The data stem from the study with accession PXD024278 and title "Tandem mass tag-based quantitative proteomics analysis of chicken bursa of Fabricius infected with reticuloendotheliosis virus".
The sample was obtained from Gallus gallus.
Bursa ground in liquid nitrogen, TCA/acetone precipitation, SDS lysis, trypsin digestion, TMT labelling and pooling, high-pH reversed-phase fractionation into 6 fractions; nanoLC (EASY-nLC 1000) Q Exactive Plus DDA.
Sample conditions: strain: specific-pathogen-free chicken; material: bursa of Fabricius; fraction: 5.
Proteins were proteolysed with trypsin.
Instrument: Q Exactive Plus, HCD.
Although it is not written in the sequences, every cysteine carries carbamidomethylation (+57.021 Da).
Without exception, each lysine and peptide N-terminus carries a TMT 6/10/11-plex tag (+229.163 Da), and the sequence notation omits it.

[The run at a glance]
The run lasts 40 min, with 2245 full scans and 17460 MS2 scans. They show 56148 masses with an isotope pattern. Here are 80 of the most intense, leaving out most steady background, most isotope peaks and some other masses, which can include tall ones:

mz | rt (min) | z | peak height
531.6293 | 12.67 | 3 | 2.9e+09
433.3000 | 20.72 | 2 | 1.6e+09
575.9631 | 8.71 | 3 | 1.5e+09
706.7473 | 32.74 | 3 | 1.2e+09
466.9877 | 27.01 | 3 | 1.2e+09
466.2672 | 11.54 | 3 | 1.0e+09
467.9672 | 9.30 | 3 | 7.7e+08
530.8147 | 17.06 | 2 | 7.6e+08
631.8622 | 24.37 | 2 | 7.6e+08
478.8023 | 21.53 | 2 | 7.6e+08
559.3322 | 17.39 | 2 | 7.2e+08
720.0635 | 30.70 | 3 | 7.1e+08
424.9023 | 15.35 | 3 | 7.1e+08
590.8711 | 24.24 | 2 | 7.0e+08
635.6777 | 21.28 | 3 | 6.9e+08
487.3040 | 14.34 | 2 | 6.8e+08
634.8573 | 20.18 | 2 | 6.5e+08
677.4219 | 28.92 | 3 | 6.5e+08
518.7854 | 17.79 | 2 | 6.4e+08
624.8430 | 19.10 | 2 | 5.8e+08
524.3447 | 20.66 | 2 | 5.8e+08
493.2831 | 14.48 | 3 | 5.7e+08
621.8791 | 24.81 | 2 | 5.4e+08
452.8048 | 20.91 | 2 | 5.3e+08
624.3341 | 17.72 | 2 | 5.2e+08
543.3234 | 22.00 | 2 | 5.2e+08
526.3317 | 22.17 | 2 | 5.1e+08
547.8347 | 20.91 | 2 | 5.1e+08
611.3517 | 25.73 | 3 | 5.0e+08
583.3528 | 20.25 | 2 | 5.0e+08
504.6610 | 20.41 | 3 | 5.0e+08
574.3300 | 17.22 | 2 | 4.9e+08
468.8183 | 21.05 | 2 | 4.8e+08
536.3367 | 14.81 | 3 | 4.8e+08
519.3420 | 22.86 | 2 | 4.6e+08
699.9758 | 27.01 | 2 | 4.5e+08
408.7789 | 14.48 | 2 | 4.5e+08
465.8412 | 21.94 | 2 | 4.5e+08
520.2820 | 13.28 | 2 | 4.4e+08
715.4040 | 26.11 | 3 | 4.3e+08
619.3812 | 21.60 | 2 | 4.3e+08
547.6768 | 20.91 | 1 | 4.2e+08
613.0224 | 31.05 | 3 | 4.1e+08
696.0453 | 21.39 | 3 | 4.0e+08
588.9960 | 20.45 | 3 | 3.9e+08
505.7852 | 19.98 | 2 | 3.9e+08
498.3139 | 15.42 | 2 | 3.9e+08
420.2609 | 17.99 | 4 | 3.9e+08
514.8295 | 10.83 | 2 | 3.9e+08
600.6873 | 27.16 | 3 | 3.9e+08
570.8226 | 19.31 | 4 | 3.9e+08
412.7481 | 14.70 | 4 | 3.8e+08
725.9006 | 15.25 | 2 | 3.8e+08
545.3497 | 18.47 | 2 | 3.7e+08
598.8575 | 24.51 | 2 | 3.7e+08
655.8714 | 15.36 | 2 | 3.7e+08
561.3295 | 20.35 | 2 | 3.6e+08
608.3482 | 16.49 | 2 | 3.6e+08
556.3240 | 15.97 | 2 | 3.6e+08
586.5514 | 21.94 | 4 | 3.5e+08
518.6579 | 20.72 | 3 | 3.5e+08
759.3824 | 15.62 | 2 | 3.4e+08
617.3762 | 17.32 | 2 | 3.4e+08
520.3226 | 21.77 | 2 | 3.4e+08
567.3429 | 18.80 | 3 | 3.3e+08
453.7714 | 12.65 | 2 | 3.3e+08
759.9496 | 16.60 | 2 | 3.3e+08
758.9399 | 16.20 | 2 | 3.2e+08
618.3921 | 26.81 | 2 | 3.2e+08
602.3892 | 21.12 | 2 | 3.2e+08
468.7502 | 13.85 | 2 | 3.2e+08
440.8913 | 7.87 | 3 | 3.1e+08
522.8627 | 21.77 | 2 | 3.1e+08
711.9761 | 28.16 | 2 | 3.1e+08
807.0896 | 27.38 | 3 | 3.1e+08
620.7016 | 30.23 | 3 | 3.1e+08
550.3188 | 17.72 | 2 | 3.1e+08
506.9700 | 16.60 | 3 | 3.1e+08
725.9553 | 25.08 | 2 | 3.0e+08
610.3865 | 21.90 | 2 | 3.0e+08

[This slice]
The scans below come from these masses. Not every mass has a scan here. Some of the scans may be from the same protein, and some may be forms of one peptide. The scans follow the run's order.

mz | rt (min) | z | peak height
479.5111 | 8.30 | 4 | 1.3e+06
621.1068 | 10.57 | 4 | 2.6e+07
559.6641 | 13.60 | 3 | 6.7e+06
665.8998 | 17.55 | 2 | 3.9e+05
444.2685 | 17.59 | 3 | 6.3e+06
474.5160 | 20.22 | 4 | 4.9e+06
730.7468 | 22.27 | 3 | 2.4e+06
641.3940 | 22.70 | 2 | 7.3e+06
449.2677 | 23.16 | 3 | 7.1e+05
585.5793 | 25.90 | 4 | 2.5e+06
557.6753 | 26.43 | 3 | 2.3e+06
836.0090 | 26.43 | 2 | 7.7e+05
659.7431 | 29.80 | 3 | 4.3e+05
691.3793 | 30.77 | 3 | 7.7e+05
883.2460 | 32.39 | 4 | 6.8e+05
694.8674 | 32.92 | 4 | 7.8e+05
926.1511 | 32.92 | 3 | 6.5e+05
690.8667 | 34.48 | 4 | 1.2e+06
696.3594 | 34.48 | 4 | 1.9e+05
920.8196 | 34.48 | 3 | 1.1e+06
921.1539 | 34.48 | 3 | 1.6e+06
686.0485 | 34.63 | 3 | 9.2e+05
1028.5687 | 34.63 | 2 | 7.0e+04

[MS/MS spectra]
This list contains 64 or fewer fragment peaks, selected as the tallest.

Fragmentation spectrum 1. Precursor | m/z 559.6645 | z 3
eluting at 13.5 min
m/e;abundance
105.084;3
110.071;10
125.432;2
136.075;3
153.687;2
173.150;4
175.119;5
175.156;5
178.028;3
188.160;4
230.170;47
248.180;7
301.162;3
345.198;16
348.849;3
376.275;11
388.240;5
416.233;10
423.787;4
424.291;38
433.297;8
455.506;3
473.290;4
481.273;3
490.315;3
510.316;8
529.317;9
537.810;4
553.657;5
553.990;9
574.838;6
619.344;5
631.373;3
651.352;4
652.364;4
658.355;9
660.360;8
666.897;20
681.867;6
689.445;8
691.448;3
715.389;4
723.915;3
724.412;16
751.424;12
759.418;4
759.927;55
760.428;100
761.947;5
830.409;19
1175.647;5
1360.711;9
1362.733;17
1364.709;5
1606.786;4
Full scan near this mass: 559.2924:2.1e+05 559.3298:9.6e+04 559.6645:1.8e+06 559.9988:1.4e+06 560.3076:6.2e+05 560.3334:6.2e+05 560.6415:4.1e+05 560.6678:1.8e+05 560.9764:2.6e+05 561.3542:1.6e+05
Interpreted peaks:
m/z 376.275: y1
m/z 490.315: y2
m/z 424.291: y3^2+
m/z 510.316: y5^2+
m/z 574.838: y6^2+
m/z 631.373: y7^2+
m/z 666.897: y8^2+
m/z 345.198: b1
m/z 416.233: b2
m/z 529.317: b3
m/z 658.355: b4
m/z 715.389: b5
m/z 830.409: b6
m/z 651.352: b8^2+
m/z 473.290: y2-NH3
m/z 388.240: a2
m/z 553.657: p-H2O^3+
m/z 553.990: p-NH3^3+
m/z 230.170: whole tag
Assignment: DALEGDKNK
Confidence: 99%
Protein: Structural maintenance of chromosomes protein (SMC4, Q8AWB9)

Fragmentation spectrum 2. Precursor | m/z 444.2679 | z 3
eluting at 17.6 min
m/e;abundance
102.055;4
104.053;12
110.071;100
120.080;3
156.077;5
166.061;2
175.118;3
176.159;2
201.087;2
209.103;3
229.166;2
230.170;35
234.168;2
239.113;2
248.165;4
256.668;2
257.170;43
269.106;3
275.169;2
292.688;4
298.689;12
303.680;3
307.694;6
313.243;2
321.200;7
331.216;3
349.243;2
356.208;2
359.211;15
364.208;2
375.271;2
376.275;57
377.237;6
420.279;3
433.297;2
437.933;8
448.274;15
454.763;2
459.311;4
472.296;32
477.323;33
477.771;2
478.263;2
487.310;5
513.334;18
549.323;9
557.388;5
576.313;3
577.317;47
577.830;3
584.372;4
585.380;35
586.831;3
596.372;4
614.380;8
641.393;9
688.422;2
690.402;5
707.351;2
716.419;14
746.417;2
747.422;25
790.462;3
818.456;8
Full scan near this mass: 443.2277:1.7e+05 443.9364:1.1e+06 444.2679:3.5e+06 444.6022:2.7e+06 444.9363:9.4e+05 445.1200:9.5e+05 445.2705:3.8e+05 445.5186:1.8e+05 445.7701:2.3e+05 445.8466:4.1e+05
Interpreted peaks:
m/z 376.275: y1
m/z 513.334: y2
m/z 257.170: y2^2+
m/z 584.372: y3
m/z 292.688: y3^2+
m/z 641.393: y4
m/z 321.200: y4^2+
m/z 377.237: b1
m/z 448.274: b2
m/z 577.317: b3
m/z 690.402: b4
m/z 747.422: b5
m/z 818.456: b6
m/z 478.263: b7^2+
m/z 349.243: a1
m/z 420.279: a2
m/z 549.323: a3
m/z 790.462: a6
m/z 201.087: int AE
m/z 209.103: int AH
m/z 102.055: E immonium
m/z 110.071: H immonium
m/z 120.080: F immonium
m/z 230.170: whole tag
Assignment: FAEIGAHK
Confidence: 99%
Protein: 1-phosphatidylinositol 4,5-bisphosphate phosphodiesterase gamma (PLCG2, A0A8V0XNI4)

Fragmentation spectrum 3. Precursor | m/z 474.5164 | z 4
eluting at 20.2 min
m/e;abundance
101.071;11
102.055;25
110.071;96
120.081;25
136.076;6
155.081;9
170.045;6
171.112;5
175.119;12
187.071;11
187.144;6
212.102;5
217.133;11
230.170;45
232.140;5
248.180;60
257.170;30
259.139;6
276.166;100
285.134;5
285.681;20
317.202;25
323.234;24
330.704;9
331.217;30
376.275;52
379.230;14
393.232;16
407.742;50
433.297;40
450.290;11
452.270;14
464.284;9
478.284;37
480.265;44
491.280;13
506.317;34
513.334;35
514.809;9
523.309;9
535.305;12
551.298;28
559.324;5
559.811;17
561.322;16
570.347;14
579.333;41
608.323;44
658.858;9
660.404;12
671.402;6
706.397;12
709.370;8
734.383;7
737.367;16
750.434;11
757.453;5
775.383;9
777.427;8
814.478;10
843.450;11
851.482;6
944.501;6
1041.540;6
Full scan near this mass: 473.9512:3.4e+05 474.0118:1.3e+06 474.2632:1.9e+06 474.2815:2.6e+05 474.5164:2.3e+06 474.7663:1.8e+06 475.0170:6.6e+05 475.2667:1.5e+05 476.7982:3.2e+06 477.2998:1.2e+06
Interpreted peaks:
m/z 376.275: y1
m/z 513.334: y2
m/z 257.170: y2^2+
m/z 660.404: y3
m/z 330.704: y3^2+
m/z 757.453: y4
m/z 379.230: y4^2+
m/z 814.478: y5
m/z 407.742: y5^2+
m/z 464.284: y6^2+
m/z 514.809: y7^2+
m/z 317.202: b1
m/z 480.265: b2
m/z 551.298: b3
m/z 608.323: b4
m/z 737.367: b5
m/z 452.270: a2
m/z 523.309: a3
m/z 709.370: a5
m/z 155.081: int GP
m/z 171.112: int LG
m/z 187.071: int GE
m/z 285.134: int FH
m/z 101.071: Q immonium
m/z 102.055: E immonium
m/z 110.071: H immonium
m/z 120.081: F immonium
m/z 136.076: Y immonium
m/z 230.170: whole tag
Assignment: SYAGEQTLGPFHK isolated at M+2
Confidence: 90%
Protein: Structural maintenance of chromosomes protein (SMC4, Q8AWB9)

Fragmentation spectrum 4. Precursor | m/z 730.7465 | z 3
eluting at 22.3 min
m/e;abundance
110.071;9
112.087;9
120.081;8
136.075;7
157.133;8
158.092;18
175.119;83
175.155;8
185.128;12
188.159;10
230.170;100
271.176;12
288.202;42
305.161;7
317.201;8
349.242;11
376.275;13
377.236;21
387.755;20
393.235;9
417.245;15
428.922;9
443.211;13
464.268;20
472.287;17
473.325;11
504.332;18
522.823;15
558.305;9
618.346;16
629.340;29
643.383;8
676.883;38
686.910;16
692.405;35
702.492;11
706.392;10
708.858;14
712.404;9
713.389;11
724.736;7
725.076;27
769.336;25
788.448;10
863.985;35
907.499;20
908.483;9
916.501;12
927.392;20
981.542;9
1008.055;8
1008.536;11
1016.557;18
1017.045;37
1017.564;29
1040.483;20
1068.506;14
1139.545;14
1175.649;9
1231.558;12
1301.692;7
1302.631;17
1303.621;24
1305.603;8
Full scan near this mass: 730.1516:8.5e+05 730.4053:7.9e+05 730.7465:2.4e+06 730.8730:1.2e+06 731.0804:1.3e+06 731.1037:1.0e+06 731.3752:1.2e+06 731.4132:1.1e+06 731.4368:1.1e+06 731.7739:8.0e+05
Interpreted peaks:
m/z 175.119: y1
m/z 387.755: y4^2+
m/z 1175.649: y8
m/z 863.985: y14^2+
m/z 907.499: y15^2+
m/z 377.236: b1
m/z 464.268: b2
m/z 618.346: b4
m/z 788.448: b6
m/z 916.501: b7
m/z 1301.692: b11
m/z 158.092: y1-NH3
m/z 349.242: a1
m/z 724.736: p-H2O^3+
m/z 725.076: p-NH3^3+
m/z 112.087: R-NH3 immonium
m/z 120.081: F immonium
m/z 230.170: whole tag
Assignment: FSPGIGQVNATDEIKR
Confidence: 98%
Protein: E3 ubiquitin-protein ligase (UBR2, A0A8V0Z730)
Further peaks fit a co-eluting peptide: YCTDTGIVFR (2+, m/z 730.87): y6 692.405, b4 769.336, y8 908.483, b7 1040.483, y9 1068.506

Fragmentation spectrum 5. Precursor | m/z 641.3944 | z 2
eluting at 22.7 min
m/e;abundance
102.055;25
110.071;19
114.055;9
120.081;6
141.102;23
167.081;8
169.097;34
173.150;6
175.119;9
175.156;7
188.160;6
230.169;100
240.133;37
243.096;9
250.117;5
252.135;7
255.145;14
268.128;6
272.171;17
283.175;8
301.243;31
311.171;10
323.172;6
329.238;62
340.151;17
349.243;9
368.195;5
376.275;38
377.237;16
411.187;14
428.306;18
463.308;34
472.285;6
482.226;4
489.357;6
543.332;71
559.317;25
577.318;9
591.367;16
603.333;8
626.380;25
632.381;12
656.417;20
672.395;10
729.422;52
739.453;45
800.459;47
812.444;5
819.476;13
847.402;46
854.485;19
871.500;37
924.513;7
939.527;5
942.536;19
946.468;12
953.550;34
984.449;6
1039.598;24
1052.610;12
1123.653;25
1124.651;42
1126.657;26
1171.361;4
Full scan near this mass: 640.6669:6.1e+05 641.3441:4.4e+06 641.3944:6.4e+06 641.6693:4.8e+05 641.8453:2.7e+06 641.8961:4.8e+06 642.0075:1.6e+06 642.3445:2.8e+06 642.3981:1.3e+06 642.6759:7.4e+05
Interpreted peaks:
m/z 376.275: y1
m/z 463.308: y2
m/z 739.453: y4
m/z 854.485: y5
m/z 953.550: y6
m/z 329.238: b1
m/z 428.306: b2
m/z 543.332: b3
m/z 656.417: b4
m/z 819.476: b5
m/z 301.243: a1
m/z 230.169: whole tag
Assignment: VVDIYSK
Confidence: 99%
Protein: Protein kinase AMP-activated non-catalytic subunit gamma 2 (PRKAG2, A0A8V1AEV9)
Further peaks fit a co-eluting peptide: FPEEDVPSTVQSK (3+, m/z 641.02): y3 591.367, b3 603.333, b5 847.402, b6 946.468

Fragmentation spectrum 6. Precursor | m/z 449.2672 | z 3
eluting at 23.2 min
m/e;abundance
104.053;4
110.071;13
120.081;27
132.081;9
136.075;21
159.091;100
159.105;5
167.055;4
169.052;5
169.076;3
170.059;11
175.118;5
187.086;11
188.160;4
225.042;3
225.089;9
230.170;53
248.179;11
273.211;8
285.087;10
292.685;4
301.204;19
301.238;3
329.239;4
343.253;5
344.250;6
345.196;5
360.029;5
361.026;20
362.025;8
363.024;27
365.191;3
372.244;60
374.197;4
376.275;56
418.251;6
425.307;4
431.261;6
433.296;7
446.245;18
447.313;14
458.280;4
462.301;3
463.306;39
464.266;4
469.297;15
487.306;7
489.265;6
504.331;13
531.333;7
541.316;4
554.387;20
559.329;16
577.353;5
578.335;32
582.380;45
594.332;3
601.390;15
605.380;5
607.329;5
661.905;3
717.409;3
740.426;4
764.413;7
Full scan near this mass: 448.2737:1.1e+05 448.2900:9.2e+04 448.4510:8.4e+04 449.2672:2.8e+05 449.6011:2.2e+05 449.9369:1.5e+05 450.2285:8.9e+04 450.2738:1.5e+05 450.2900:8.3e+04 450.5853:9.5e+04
Interpreted peaks:
m/z 376.275: y1
m/z 463.306: y2
m/z 578.335: y3
m/z 764.413: y4
m/z 301.204: b1
m/z 372.244: b2
m/z 469.297: b3
m/z 582.380: b4
m/z 374.197: y4-NH3^2+
m/z 273.211: a1
m/z 344.250: a2
m/z 554.387: a4
m/z 159.091: W immonium
m/z 230.170: whole tag
Assignment: AAPLWDSK
Confidence: 99%
Protein: a variant or close relative of Protein kinase AMP-activated non-catalytic subunit gamma 2 (PRKAG2, A0A8V1AEV9)

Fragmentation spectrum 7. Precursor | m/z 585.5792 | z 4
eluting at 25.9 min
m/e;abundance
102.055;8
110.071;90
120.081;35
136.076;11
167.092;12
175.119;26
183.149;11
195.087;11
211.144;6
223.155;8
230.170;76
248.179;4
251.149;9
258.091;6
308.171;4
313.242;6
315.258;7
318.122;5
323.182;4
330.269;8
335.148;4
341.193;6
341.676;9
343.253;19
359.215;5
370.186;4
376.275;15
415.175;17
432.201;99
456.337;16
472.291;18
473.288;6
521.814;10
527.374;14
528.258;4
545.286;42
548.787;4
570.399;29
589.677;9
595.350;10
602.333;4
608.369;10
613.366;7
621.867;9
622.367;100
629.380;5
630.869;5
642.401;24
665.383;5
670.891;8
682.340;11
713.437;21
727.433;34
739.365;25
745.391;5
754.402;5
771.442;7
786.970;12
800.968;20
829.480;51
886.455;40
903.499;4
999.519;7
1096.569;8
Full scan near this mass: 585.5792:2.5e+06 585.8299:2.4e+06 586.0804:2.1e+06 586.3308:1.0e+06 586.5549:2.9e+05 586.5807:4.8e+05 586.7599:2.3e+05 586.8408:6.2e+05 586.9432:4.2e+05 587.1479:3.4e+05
Interpreted peaks:
m/z 175.119: y1
m/z 335.148: y2
m/z 432.201: y3
m/z 545.286: y4
m/z 682.340: y5
m/z 341.676: y5^2+
m/z 739.365: y6
m/z 370.186: y6^2+
m/z 999.519: y8
m/z 1096.569: y9
m/z 548.787: y9^2+
m/z 343.253: b1
m/z 456.337: b2
m/z 527.374: b3
m/z 642.401: b4
m/z 771.442: b5
m/z 622.367: b7^2+
m/z 670.891: b8^2+
m/z 727.433: b9^2+
m/z 800.968: b10^2+
m/z 829.480: b11^2+
m/z 318.122: y2-NH3
m/z 415.175: y3-NH3
m/z 528.258: y4-NH3
m/z 613.366: b7-H2O^2+
m/z 315.258: a1
m/z 167.092: int GH-CO
m/z 183.149: int PL-CO
m/z 195.087: int GH
m/z 211.144: int PL
m/z 223.155: int HL-CO
m/z 251.149: int HL
m/z 258.091: int PC
m/z 308.171: int GHL
m/z 473.288: int DK
m/z 602.333: int EDK
m/z 102.055: E immonium
m/z 110.071: H immonium
m/z 120.081: F immonium
m/z 230.170: whole tag
Assignment: ILADEDKPLFGHLPCR
Confidence: 99%
Protein: E3 ubiquitin-protein ligase (UBR2, A0A8V0Z730)

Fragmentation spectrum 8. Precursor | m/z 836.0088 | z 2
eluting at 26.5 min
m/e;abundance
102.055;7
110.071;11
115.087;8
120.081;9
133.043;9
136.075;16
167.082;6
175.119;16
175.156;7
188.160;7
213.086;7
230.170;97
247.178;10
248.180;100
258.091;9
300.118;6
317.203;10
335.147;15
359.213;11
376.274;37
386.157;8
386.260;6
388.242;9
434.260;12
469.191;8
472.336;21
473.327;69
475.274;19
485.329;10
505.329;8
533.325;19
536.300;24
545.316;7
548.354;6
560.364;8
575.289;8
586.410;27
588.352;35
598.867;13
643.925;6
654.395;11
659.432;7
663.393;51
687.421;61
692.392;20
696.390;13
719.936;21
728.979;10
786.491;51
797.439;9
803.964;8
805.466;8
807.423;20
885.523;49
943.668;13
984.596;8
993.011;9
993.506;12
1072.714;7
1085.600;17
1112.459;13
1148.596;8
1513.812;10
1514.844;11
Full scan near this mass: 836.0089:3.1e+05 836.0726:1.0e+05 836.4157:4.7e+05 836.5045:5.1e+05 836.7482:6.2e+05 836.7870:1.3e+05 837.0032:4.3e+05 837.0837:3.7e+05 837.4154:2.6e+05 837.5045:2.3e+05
Interpreted peaks:
m/z 376.274: y1
m/z 473.327: y2
m/z 586.410: y3
m/z 885.523: y6
m/z 984.596: y7
m/z 598.867: y9^2+
m/z 317.203: b1
m/z 388.242: b2
m/z 475.274: b3
m/z 588.352: b4
m/z 687.421: b5
m/z 786.491: b6
m/z 1085.600: b9
m/z 434.260: y6-H2O^2+
m/z 533.325: y8-H2O^2+
m/z 659.432: a5
m/z 300.118: int PSD
m/z 230.170: whole tag
Assignment: SASLVVPSDIPK
Confidence: 99%
Protein: FRY like transcription coactivator (FRYL, A0A8V0Z3Q1)

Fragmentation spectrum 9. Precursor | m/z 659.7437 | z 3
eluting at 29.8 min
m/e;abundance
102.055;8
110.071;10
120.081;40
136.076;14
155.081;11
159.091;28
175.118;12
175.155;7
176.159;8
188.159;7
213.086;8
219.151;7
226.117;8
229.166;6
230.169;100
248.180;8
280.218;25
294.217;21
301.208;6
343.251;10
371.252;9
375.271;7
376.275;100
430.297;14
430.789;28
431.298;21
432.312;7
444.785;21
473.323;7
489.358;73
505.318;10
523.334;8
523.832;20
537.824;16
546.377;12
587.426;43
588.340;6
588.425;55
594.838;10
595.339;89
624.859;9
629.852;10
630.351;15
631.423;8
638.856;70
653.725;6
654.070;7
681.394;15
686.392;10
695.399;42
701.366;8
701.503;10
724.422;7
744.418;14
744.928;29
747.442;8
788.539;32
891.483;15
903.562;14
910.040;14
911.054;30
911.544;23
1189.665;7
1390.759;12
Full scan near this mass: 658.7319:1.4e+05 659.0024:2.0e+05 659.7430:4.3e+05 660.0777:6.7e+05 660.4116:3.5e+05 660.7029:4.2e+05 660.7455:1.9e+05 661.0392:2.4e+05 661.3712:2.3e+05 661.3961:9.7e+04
Interpreted peaks:
m/z 376.275: y1
m/z 489.358: y2
m/z 588.425: y3
m/z 701.503: y4
m/z 788.539: y5
m/z 903.562: y6
m/z 587.426: b1
m/z 294.217: b1^2+
m/z 371.252: b3^2+
m/z 444.785: b4^2+
m/z 537.824: b5^2+
m/z 1189.665: b6
m/z 595.339: b6^2+
m/z 638.856: b7^2+
m/z 695.399: b8^2+
m/z 744.928: b9^2+
m/z 629.852: b7-H2O^2+
m/z 630.351: b7-NH3^2+
m/z 686.392: b8-H2O^2+
m/z 653.725: p-H2O^3+
m/z 654.070: p-NH3^3+
m/z 155.081: int PG
m/z 120.081: F immonium
m/z 159.091: W immonium
m/z 230.169: whole tag
Assignment: KPGFWDSLVIK
Confidence: 99%
Protein: Testis development related protein (TDRP, A0A1D5NYN9)

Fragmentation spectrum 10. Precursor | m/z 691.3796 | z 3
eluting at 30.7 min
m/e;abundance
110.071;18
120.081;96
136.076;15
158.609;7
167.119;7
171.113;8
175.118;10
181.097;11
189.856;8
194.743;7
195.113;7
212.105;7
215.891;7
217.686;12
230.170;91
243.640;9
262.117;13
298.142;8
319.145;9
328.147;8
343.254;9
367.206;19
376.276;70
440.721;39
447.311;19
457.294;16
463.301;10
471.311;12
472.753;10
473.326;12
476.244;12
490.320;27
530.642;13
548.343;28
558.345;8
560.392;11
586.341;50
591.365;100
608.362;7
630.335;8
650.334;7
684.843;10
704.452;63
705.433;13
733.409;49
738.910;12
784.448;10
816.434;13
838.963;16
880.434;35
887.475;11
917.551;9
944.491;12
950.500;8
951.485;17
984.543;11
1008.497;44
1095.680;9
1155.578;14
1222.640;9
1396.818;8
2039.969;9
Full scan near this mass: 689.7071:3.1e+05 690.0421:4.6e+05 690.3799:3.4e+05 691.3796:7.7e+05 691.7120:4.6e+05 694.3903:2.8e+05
Interpreted peaks:
m/z 376.276: y1
m/z 490.320: y2
m/z 591.365: y3
m/z 704.452: y4
m/z 917.551: y6
m/z 343.254: b1
m/z 457.294: b2
m/z 586.341: b3
m/z 733.409: b4
m/z 880.434: b5
m/z 951.485: b6
m/z 1008.497: b7
m/z 1155.578: b8
m/z 558.345: a3
m/z 262.117: int FN
m/z 120.081: F immonium
m/z 230.170: whole tag
Assignment: LNEFM(ox)AGFNVITNK
Confidence: 99%
Protein: Structural maintenance of chromosomes protein (SMC4, Q8AWB9)

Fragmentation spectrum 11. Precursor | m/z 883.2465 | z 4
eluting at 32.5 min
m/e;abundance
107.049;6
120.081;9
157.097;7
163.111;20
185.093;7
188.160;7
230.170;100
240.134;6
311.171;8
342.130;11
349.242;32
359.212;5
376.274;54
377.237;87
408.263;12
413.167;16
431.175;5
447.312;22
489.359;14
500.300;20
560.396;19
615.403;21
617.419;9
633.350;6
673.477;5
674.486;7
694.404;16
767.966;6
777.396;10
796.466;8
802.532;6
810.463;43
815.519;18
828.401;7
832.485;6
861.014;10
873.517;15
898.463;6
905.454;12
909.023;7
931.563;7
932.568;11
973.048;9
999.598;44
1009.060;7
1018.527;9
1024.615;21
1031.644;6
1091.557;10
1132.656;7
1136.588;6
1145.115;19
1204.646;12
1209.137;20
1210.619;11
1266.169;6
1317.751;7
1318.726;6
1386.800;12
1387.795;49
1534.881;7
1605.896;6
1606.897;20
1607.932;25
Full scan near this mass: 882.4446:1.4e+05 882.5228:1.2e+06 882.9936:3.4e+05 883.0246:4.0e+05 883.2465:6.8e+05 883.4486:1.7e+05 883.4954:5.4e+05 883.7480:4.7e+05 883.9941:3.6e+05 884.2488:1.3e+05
Interpreted peaks:
m/z 376.274: y1
m/z 489.359: y2
m/z 617.419: y3
m/z 815.519: y5
m/z 408.263: y5^2+
m/z 999.598: y7
m/z 500.300: y7^2+
m/z 359.212: b1
m/z 777.396: b5
m/z 905.454: b6
m/z 1018.527: b7
m/z 810.463: b10^2+
m/z 973.048: b13^2+
m/z 1145.115: b17^2+
m/z 1209.137: b18^2+
m/z 1136.588: b17-NH3^2+
m/z 120.081: F immonium
m/z 230.170: whole tag
Assignment: EVFGDQLLMKPVEASADQLPSPTQLK isolated at M+1
Confidence: 99%
Protein: 1-phosphatidylinositol 4,5-bisphosphate phosphodiesterase gamma (PLCG2, A0A8V0XNI4)

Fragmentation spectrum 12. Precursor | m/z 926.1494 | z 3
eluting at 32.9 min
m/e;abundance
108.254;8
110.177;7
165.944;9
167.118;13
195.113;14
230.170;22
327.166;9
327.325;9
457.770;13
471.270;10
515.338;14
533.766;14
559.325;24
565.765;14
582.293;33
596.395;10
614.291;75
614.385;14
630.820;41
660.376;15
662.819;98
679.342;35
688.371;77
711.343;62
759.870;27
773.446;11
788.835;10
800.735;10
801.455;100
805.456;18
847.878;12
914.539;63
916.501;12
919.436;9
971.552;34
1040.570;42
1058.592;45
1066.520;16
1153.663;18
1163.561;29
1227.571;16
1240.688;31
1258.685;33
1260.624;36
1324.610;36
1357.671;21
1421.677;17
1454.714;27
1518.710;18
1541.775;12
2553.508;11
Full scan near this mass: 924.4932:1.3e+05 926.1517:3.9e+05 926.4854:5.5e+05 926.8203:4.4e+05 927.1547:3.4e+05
Interpreted peaks:
m/z 471.270: y5
m/z 565.765: y11^2+
m/z 1227.571: y12
m/z 614.291: y12^2+
m/z 1324.610: y13
m/z 662.819: y13^2+
m/z 1421.677: y14
m/z 711.343: y14^2+
m/z 1518.710: y15
m/z 759.870: y15^2+
m/z 559.325: b3
m/z 688.371: b4
m/z 801.455: b5
m/z 914.539: b6
m/z 971.552: b7
m/z 1058.592: b8
m/z 582.293: y6-H2O
m/z 1066.520: y11-CH4SO
m/z 533.766: y11-CH4SO^2+
m/z 1260.624: y13-CH4SO
m/z 630.820: y13-CH4SO^2+
m/z 679.342: y14-CH4SO^2+
m/z 1541.775: y16-CH4SO
m/z 1040.570: b8-H2O
m/z 1153.663: b9-H2O
m/z 1240.688: b10-H2O
m/z 660.376: a4
m/z 167.118: int PP-CO
m/z 195.113: int PP
m/z 230.170: whole tag
Assignment: SLEEILGSISPPPPPAM(ox)TNEAGAPR
Confidence: 99%
Protein: Structural maintenance of chromosomes protein (SMC4, Q8AWB9)

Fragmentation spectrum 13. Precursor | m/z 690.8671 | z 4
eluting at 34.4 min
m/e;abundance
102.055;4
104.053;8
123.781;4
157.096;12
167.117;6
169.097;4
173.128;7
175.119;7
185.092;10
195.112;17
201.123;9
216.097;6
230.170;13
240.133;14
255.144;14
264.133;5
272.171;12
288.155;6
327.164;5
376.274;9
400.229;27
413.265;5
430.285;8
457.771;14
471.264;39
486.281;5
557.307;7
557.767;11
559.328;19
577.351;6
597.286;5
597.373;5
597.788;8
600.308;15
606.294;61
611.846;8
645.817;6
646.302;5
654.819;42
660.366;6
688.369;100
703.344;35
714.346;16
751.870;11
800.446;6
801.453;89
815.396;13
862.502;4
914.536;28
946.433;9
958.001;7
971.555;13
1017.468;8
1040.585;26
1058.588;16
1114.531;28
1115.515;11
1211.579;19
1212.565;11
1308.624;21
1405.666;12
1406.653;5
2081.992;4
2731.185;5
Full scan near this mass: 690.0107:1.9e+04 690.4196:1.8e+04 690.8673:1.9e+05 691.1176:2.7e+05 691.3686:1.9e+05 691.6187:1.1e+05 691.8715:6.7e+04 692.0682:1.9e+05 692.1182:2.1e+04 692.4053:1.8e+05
Compared with scan 12, the neutral mass is about 15.99 Da lighter. Shared peaks include that scan's b3, b4, b5, b6, b7, b8 and y5. Shifted by that mass, divided by the ion's charge: scan 12's y11^2+ to 557.767, y12 to 1211.579, y12^2+ to 606.294, y13 to 1308.624, y13^2+ to 654.819.
Interpreted peaks:
m/z 175.119: y1
m/z 272.171: y2
m/z 400.229: y4
m/z 471.264: y5
m/z 600.308: y6
m/z 714.346: y7
m/z 815.396: y8
m/z 946.433: y9
m/z 1017.468: y10
m/z 1114.531: y11
m/z 557.767: y11^2+
m/z 1211.579: y12
m/z 606.294: y12^2+
m/z 1308.624: y13
m/z 654.819: y13^2+
m/z 703.344: y14^2+
m/z 751.870: y15^2+
m/z 430.285: b2
m/z 559.328: b3
m/z 688.369: b4
m/z 801.453: b5
m/z 914.536: b6
m/z 971.555: b7
m/z 1058.588: b8
m/z 255.144: y2-NH3
m/z 597.286: y12-H2O^2+
m/z 645.817: y13-H2O^2+
m/z 646.302: y13-NH3^2+
m/z 1040.585: b8-H2O
m/z 157.096: int SP-CO
m/z 167.117: int PP-CO
m/z 169.097: int PA
m/z 173.128: int SI-CO
m/z 185.092: int SP
m/z 195.112: int PP
m/z 201.123: int SI
m/z 216.097: int TN
m/z 288.155: int SIS
m/z 557.307: int PPPPPA
m/z 102.055: E immonium
m/z 104.053: M immonium
m/z 230.170: whole tag
Assignment: SLEEILGSISPPPPPAMTNEAGAPR
Confidence: 99%
Protein: Structural maintenance of chromosomes protein (SMC4, Q8AWB9)

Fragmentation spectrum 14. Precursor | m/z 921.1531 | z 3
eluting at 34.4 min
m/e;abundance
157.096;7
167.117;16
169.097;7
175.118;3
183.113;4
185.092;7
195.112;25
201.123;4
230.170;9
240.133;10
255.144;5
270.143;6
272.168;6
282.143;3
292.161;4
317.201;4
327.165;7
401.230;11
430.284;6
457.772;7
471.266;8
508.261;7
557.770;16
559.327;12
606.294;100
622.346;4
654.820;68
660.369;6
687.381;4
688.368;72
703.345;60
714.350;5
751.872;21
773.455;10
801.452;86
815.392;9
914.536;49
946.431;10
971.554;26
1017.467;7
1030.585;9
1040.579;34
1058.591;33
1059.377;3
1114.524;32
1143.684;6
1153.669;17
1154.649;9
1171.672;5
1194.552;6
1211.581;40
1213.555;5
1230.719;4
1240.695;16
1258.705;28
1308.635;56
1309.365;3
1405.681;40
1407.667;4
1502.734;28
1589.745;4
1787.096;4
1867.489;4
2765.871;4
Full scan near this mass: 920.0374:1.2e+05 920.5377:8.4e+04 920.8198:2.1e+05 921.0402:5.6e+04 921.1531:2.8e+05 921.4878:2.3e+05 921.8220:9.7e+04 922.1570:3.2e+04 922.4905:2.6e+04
Interpreted peaks:
m/z 175.118: y1
m/z 272.168: y2
m/z 471.266: y5
m/z 714.350: y7
m/z 815.392: y8
m/z 946.431: y9
m/z 1017.467: y10
m/z 1114.524: y11
m/z 557.770: y11^2+
m/z 1211.581: y12
m/z 606.294: y12^2+
m/z 1308.635: y13
m/z 654.820: y13^2+
m/z 1405.681: y14
m/z 703.345: y14^2+
m/z 1502.734: y15
m/z 751.872: y15^2+
m/z 317.201: b1
m/z 430.284: b2
m/z 559.327: b3
m/z 688.368: b4
m/z 801.452: b5
m/z 914.536: b6
m/z 971.554: b7
m/z 1058.591: b8
m/z 1171.672: b9
m/z 1258.705: b10
m/z 255.144: y2-NH3
m/z 1194.552: y12-NH3
m/z 1040.579: b8-H2O
m/z 1153.669: b9-H2O
m/z 1240.695: b10-H2O
m/z 660.369: a4
m/z 773.455: a5
m/z 1143.684: a9
m/z 157.096: int SP-CO
m/z 167.117: int PP-CO
m/z 169.097: int PA
m/z 183.113: int SI-H2O
m/z 185.092: int SP
m/z 195.112: int PP
m/z 201.123: int SI
m/z 282.143: int SPP
m/z 230.170: whole tag
Assignment: SLEEILGSISPPPPPAMTNEAGAPR isolated at M+1
Confidence: 99%
Protein: Structural maintenance of chromosomes protein (SMC4, Q8AWB9)

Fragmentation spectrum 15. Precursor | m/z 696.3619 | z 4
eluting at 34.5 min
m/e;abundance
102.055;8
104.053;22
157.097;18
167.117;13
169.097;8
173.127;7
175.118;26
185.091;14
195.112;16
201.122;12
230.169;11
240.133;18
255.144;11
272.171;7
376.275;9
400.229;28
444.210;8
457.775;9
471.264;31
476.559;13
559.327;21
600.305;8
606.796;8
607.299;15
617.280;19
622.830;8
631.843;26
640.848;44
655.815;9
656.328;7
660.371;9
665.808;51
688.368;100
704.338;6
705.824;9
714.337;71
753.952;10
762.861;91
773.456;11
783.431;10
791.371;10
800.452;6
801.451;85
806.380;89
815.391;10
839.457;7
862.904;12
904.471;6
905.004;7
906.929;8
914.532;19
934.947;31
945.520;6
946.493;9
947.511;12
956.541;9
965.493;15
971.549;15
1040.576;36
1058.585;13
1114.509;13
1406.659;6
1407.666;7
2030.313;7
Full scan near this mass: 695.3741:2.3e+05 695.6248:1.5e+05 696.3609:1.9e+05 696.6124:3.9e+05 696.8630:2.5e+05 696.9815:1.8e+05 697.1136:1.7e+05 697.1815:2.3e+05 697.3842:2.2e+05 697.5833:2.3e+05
Interpreted peaks: no ion series assigned
Assignment: not identified

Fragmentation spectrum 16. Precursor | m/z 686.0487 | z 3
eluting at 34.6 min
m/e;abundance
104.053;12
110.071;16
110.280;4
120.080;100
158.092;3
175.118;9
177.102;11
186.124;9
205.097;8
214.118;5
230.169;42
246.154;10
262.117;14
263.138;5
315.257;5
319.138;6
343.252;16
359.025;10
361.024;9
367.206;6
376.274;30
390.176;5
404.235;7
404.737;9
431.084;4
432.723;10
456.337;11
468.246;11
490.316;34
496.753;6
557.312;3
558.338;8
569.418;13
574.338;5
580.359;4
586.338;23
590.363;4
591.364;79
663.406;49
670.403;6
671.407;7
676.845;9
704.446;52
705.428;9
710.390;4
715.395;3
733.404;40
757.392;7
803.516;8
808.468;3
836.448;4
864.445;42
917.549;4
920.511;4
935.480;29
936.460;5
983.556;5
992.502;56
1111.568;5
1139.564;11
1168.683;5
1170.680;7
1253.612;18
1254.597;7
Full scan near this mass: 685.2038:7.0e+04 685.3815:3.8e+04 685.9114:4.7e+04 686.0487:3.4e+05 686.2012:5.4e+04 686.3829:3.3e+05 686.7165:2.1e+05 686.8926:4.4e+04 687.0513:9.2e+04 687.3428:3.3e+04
Against scan 10, this peptide measures about 15.99 Da lighter. Shared peaks include that scan's b1, b3, b4, y1, y2, y3, y4 and y6. Moved by the same mass: that scan's b5 to 864.445, b6 to 935.480, b7 to 992.502, b8 to 1139.564.
Interpreted peaks:
m/z 376.274: y1
m/z 490.316: y2
m/z 591.364: y3
m/z 704.446: y4
m/z 803.516: y5
m/z 917.549: y6
m/z 343.252: b1
m/z 586.338: b3
m/z 733.404: b4
m/z 864.445: b5
m/z 935.480: b6
m/z 992.502: b7
m/z 1139.564: b8
m/z 1253.612: b9
m/z 574.338: y3-NH3
m/z 715.395: b4-H2O
m/z 315.257: a1
m/z 558.338: a3
m/z 836.448: a5
m/z 1111.568: a8
m/z 177.102: int GF-CO
m/z 186.124: int NV-CO
m/z 205.097: int GF
m/z 214.118: int NV
m/z 262.117: int FN
m/z 319.138: int GFN
m/z 390.176: int AGFN
m/z 104.053: M immonium
m/z 120.080: F immonium
m/z 230.169: whole tag
Assignment: LNEFMAGFNVITNK
Confidence: 99%
Protein: Structural maintenance of chromosomes protein (SMC4, Q8AWB9)

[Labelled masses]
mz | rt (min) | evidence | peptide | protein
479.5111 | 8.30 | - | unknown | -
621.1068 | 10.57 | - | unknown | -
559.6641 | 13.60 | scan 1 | DALEGDKNK | SMC4
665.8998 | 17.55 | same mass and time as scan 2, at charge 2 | FAEIGAHK | PLCG2
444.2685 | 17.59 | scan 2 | FAEIGAHK | PLCG2
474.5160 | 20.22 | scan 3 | SYAGEQTLGPFHK isolated at M+2 | SMC4
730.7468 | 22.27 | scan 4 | FSPGIGQVNATDEIKR | UBR2
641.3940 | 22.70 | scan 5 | VVDIYSK | PRKAG2
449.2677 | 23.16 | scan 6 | AAPLWDSK | a variant or close relative of PRKAG2
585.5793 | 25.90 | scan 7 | ILADEDKPLFGHLPCR | UBR2
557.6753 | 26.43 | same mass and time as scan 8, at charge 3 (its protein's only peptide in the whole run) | SASLVVPSDIPK | FRYL (rests on one peptide)
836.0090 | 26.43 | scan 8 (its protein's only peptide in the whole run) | SASLVVPSDIPK | FRYL (rests on one peptide)
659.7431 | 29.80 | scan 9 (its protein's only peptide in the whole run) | KPGFWDSLVIK | TDRP (rests on one peptide)
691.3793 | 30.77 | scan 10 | LNEFM(ox)AGFNVITNK | SMC4
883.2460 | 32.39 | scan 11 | EVFGDQLLMKPVEASADQLPSPTQLK isolated at M+1 | PLCG2
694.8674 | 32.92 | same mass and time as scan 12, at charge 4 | SLEEILGSISPPPPPAM(ox)TNEAGAPR | SMC4
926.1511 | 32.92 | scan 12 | SLEEILGSISPPPPPAM(ox)TNEAGAPR | SMC4
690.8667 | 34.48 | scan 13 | SLEEILGSISPPPPPAMTNEAGAPR | SMC4
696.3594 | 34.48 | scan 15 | unknown | -
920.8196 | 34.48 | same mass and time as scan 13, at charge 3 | SLEEILGSISPPPPPAMTNEAGAPR | SMC4
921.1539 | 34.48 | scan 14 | SLEEILGSISPPPPPAMTNEAGAPR isolated at M+1 | SMC4
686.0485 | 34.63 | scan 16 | LNEFMAGFNVITNK | SMC4
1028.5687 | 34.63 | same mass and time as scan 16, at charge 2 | LNEFMAGFNVITNK | SMC4

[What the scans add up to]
- Scans 1, 3, 10, 12, 13, 14 and 16: 4 peptides of Structural maintenance of chromosomes protein (SMC4, Q8AWB9). These scans cover residues 28-52, 65-77, 267-275 and 1103-1116 of its 1274 residues.
- Scans 2 and 11: 2 peptides of 1-phosphatidylinositol 4,5-bisphosphate phosphodiesterase gamma (PLCG2, A0A8V0XNI4). These scans cover residues 240-247 and 476-501 of its 1318 residues.
- Scans 4 and 7: 2 peptides of E3 ubiquitin-protein ligase (UBR2, A0A8V0Z730). These scans cover residues 797-812 and 1375-1390 of its 1784 residues.
- Scans 5 and 6: 2 peptides of Protein kinase AMP-activated non-catalytic subunit gamma 2 (PRKAG2, A0A8V1AEV9) or of its close relatives.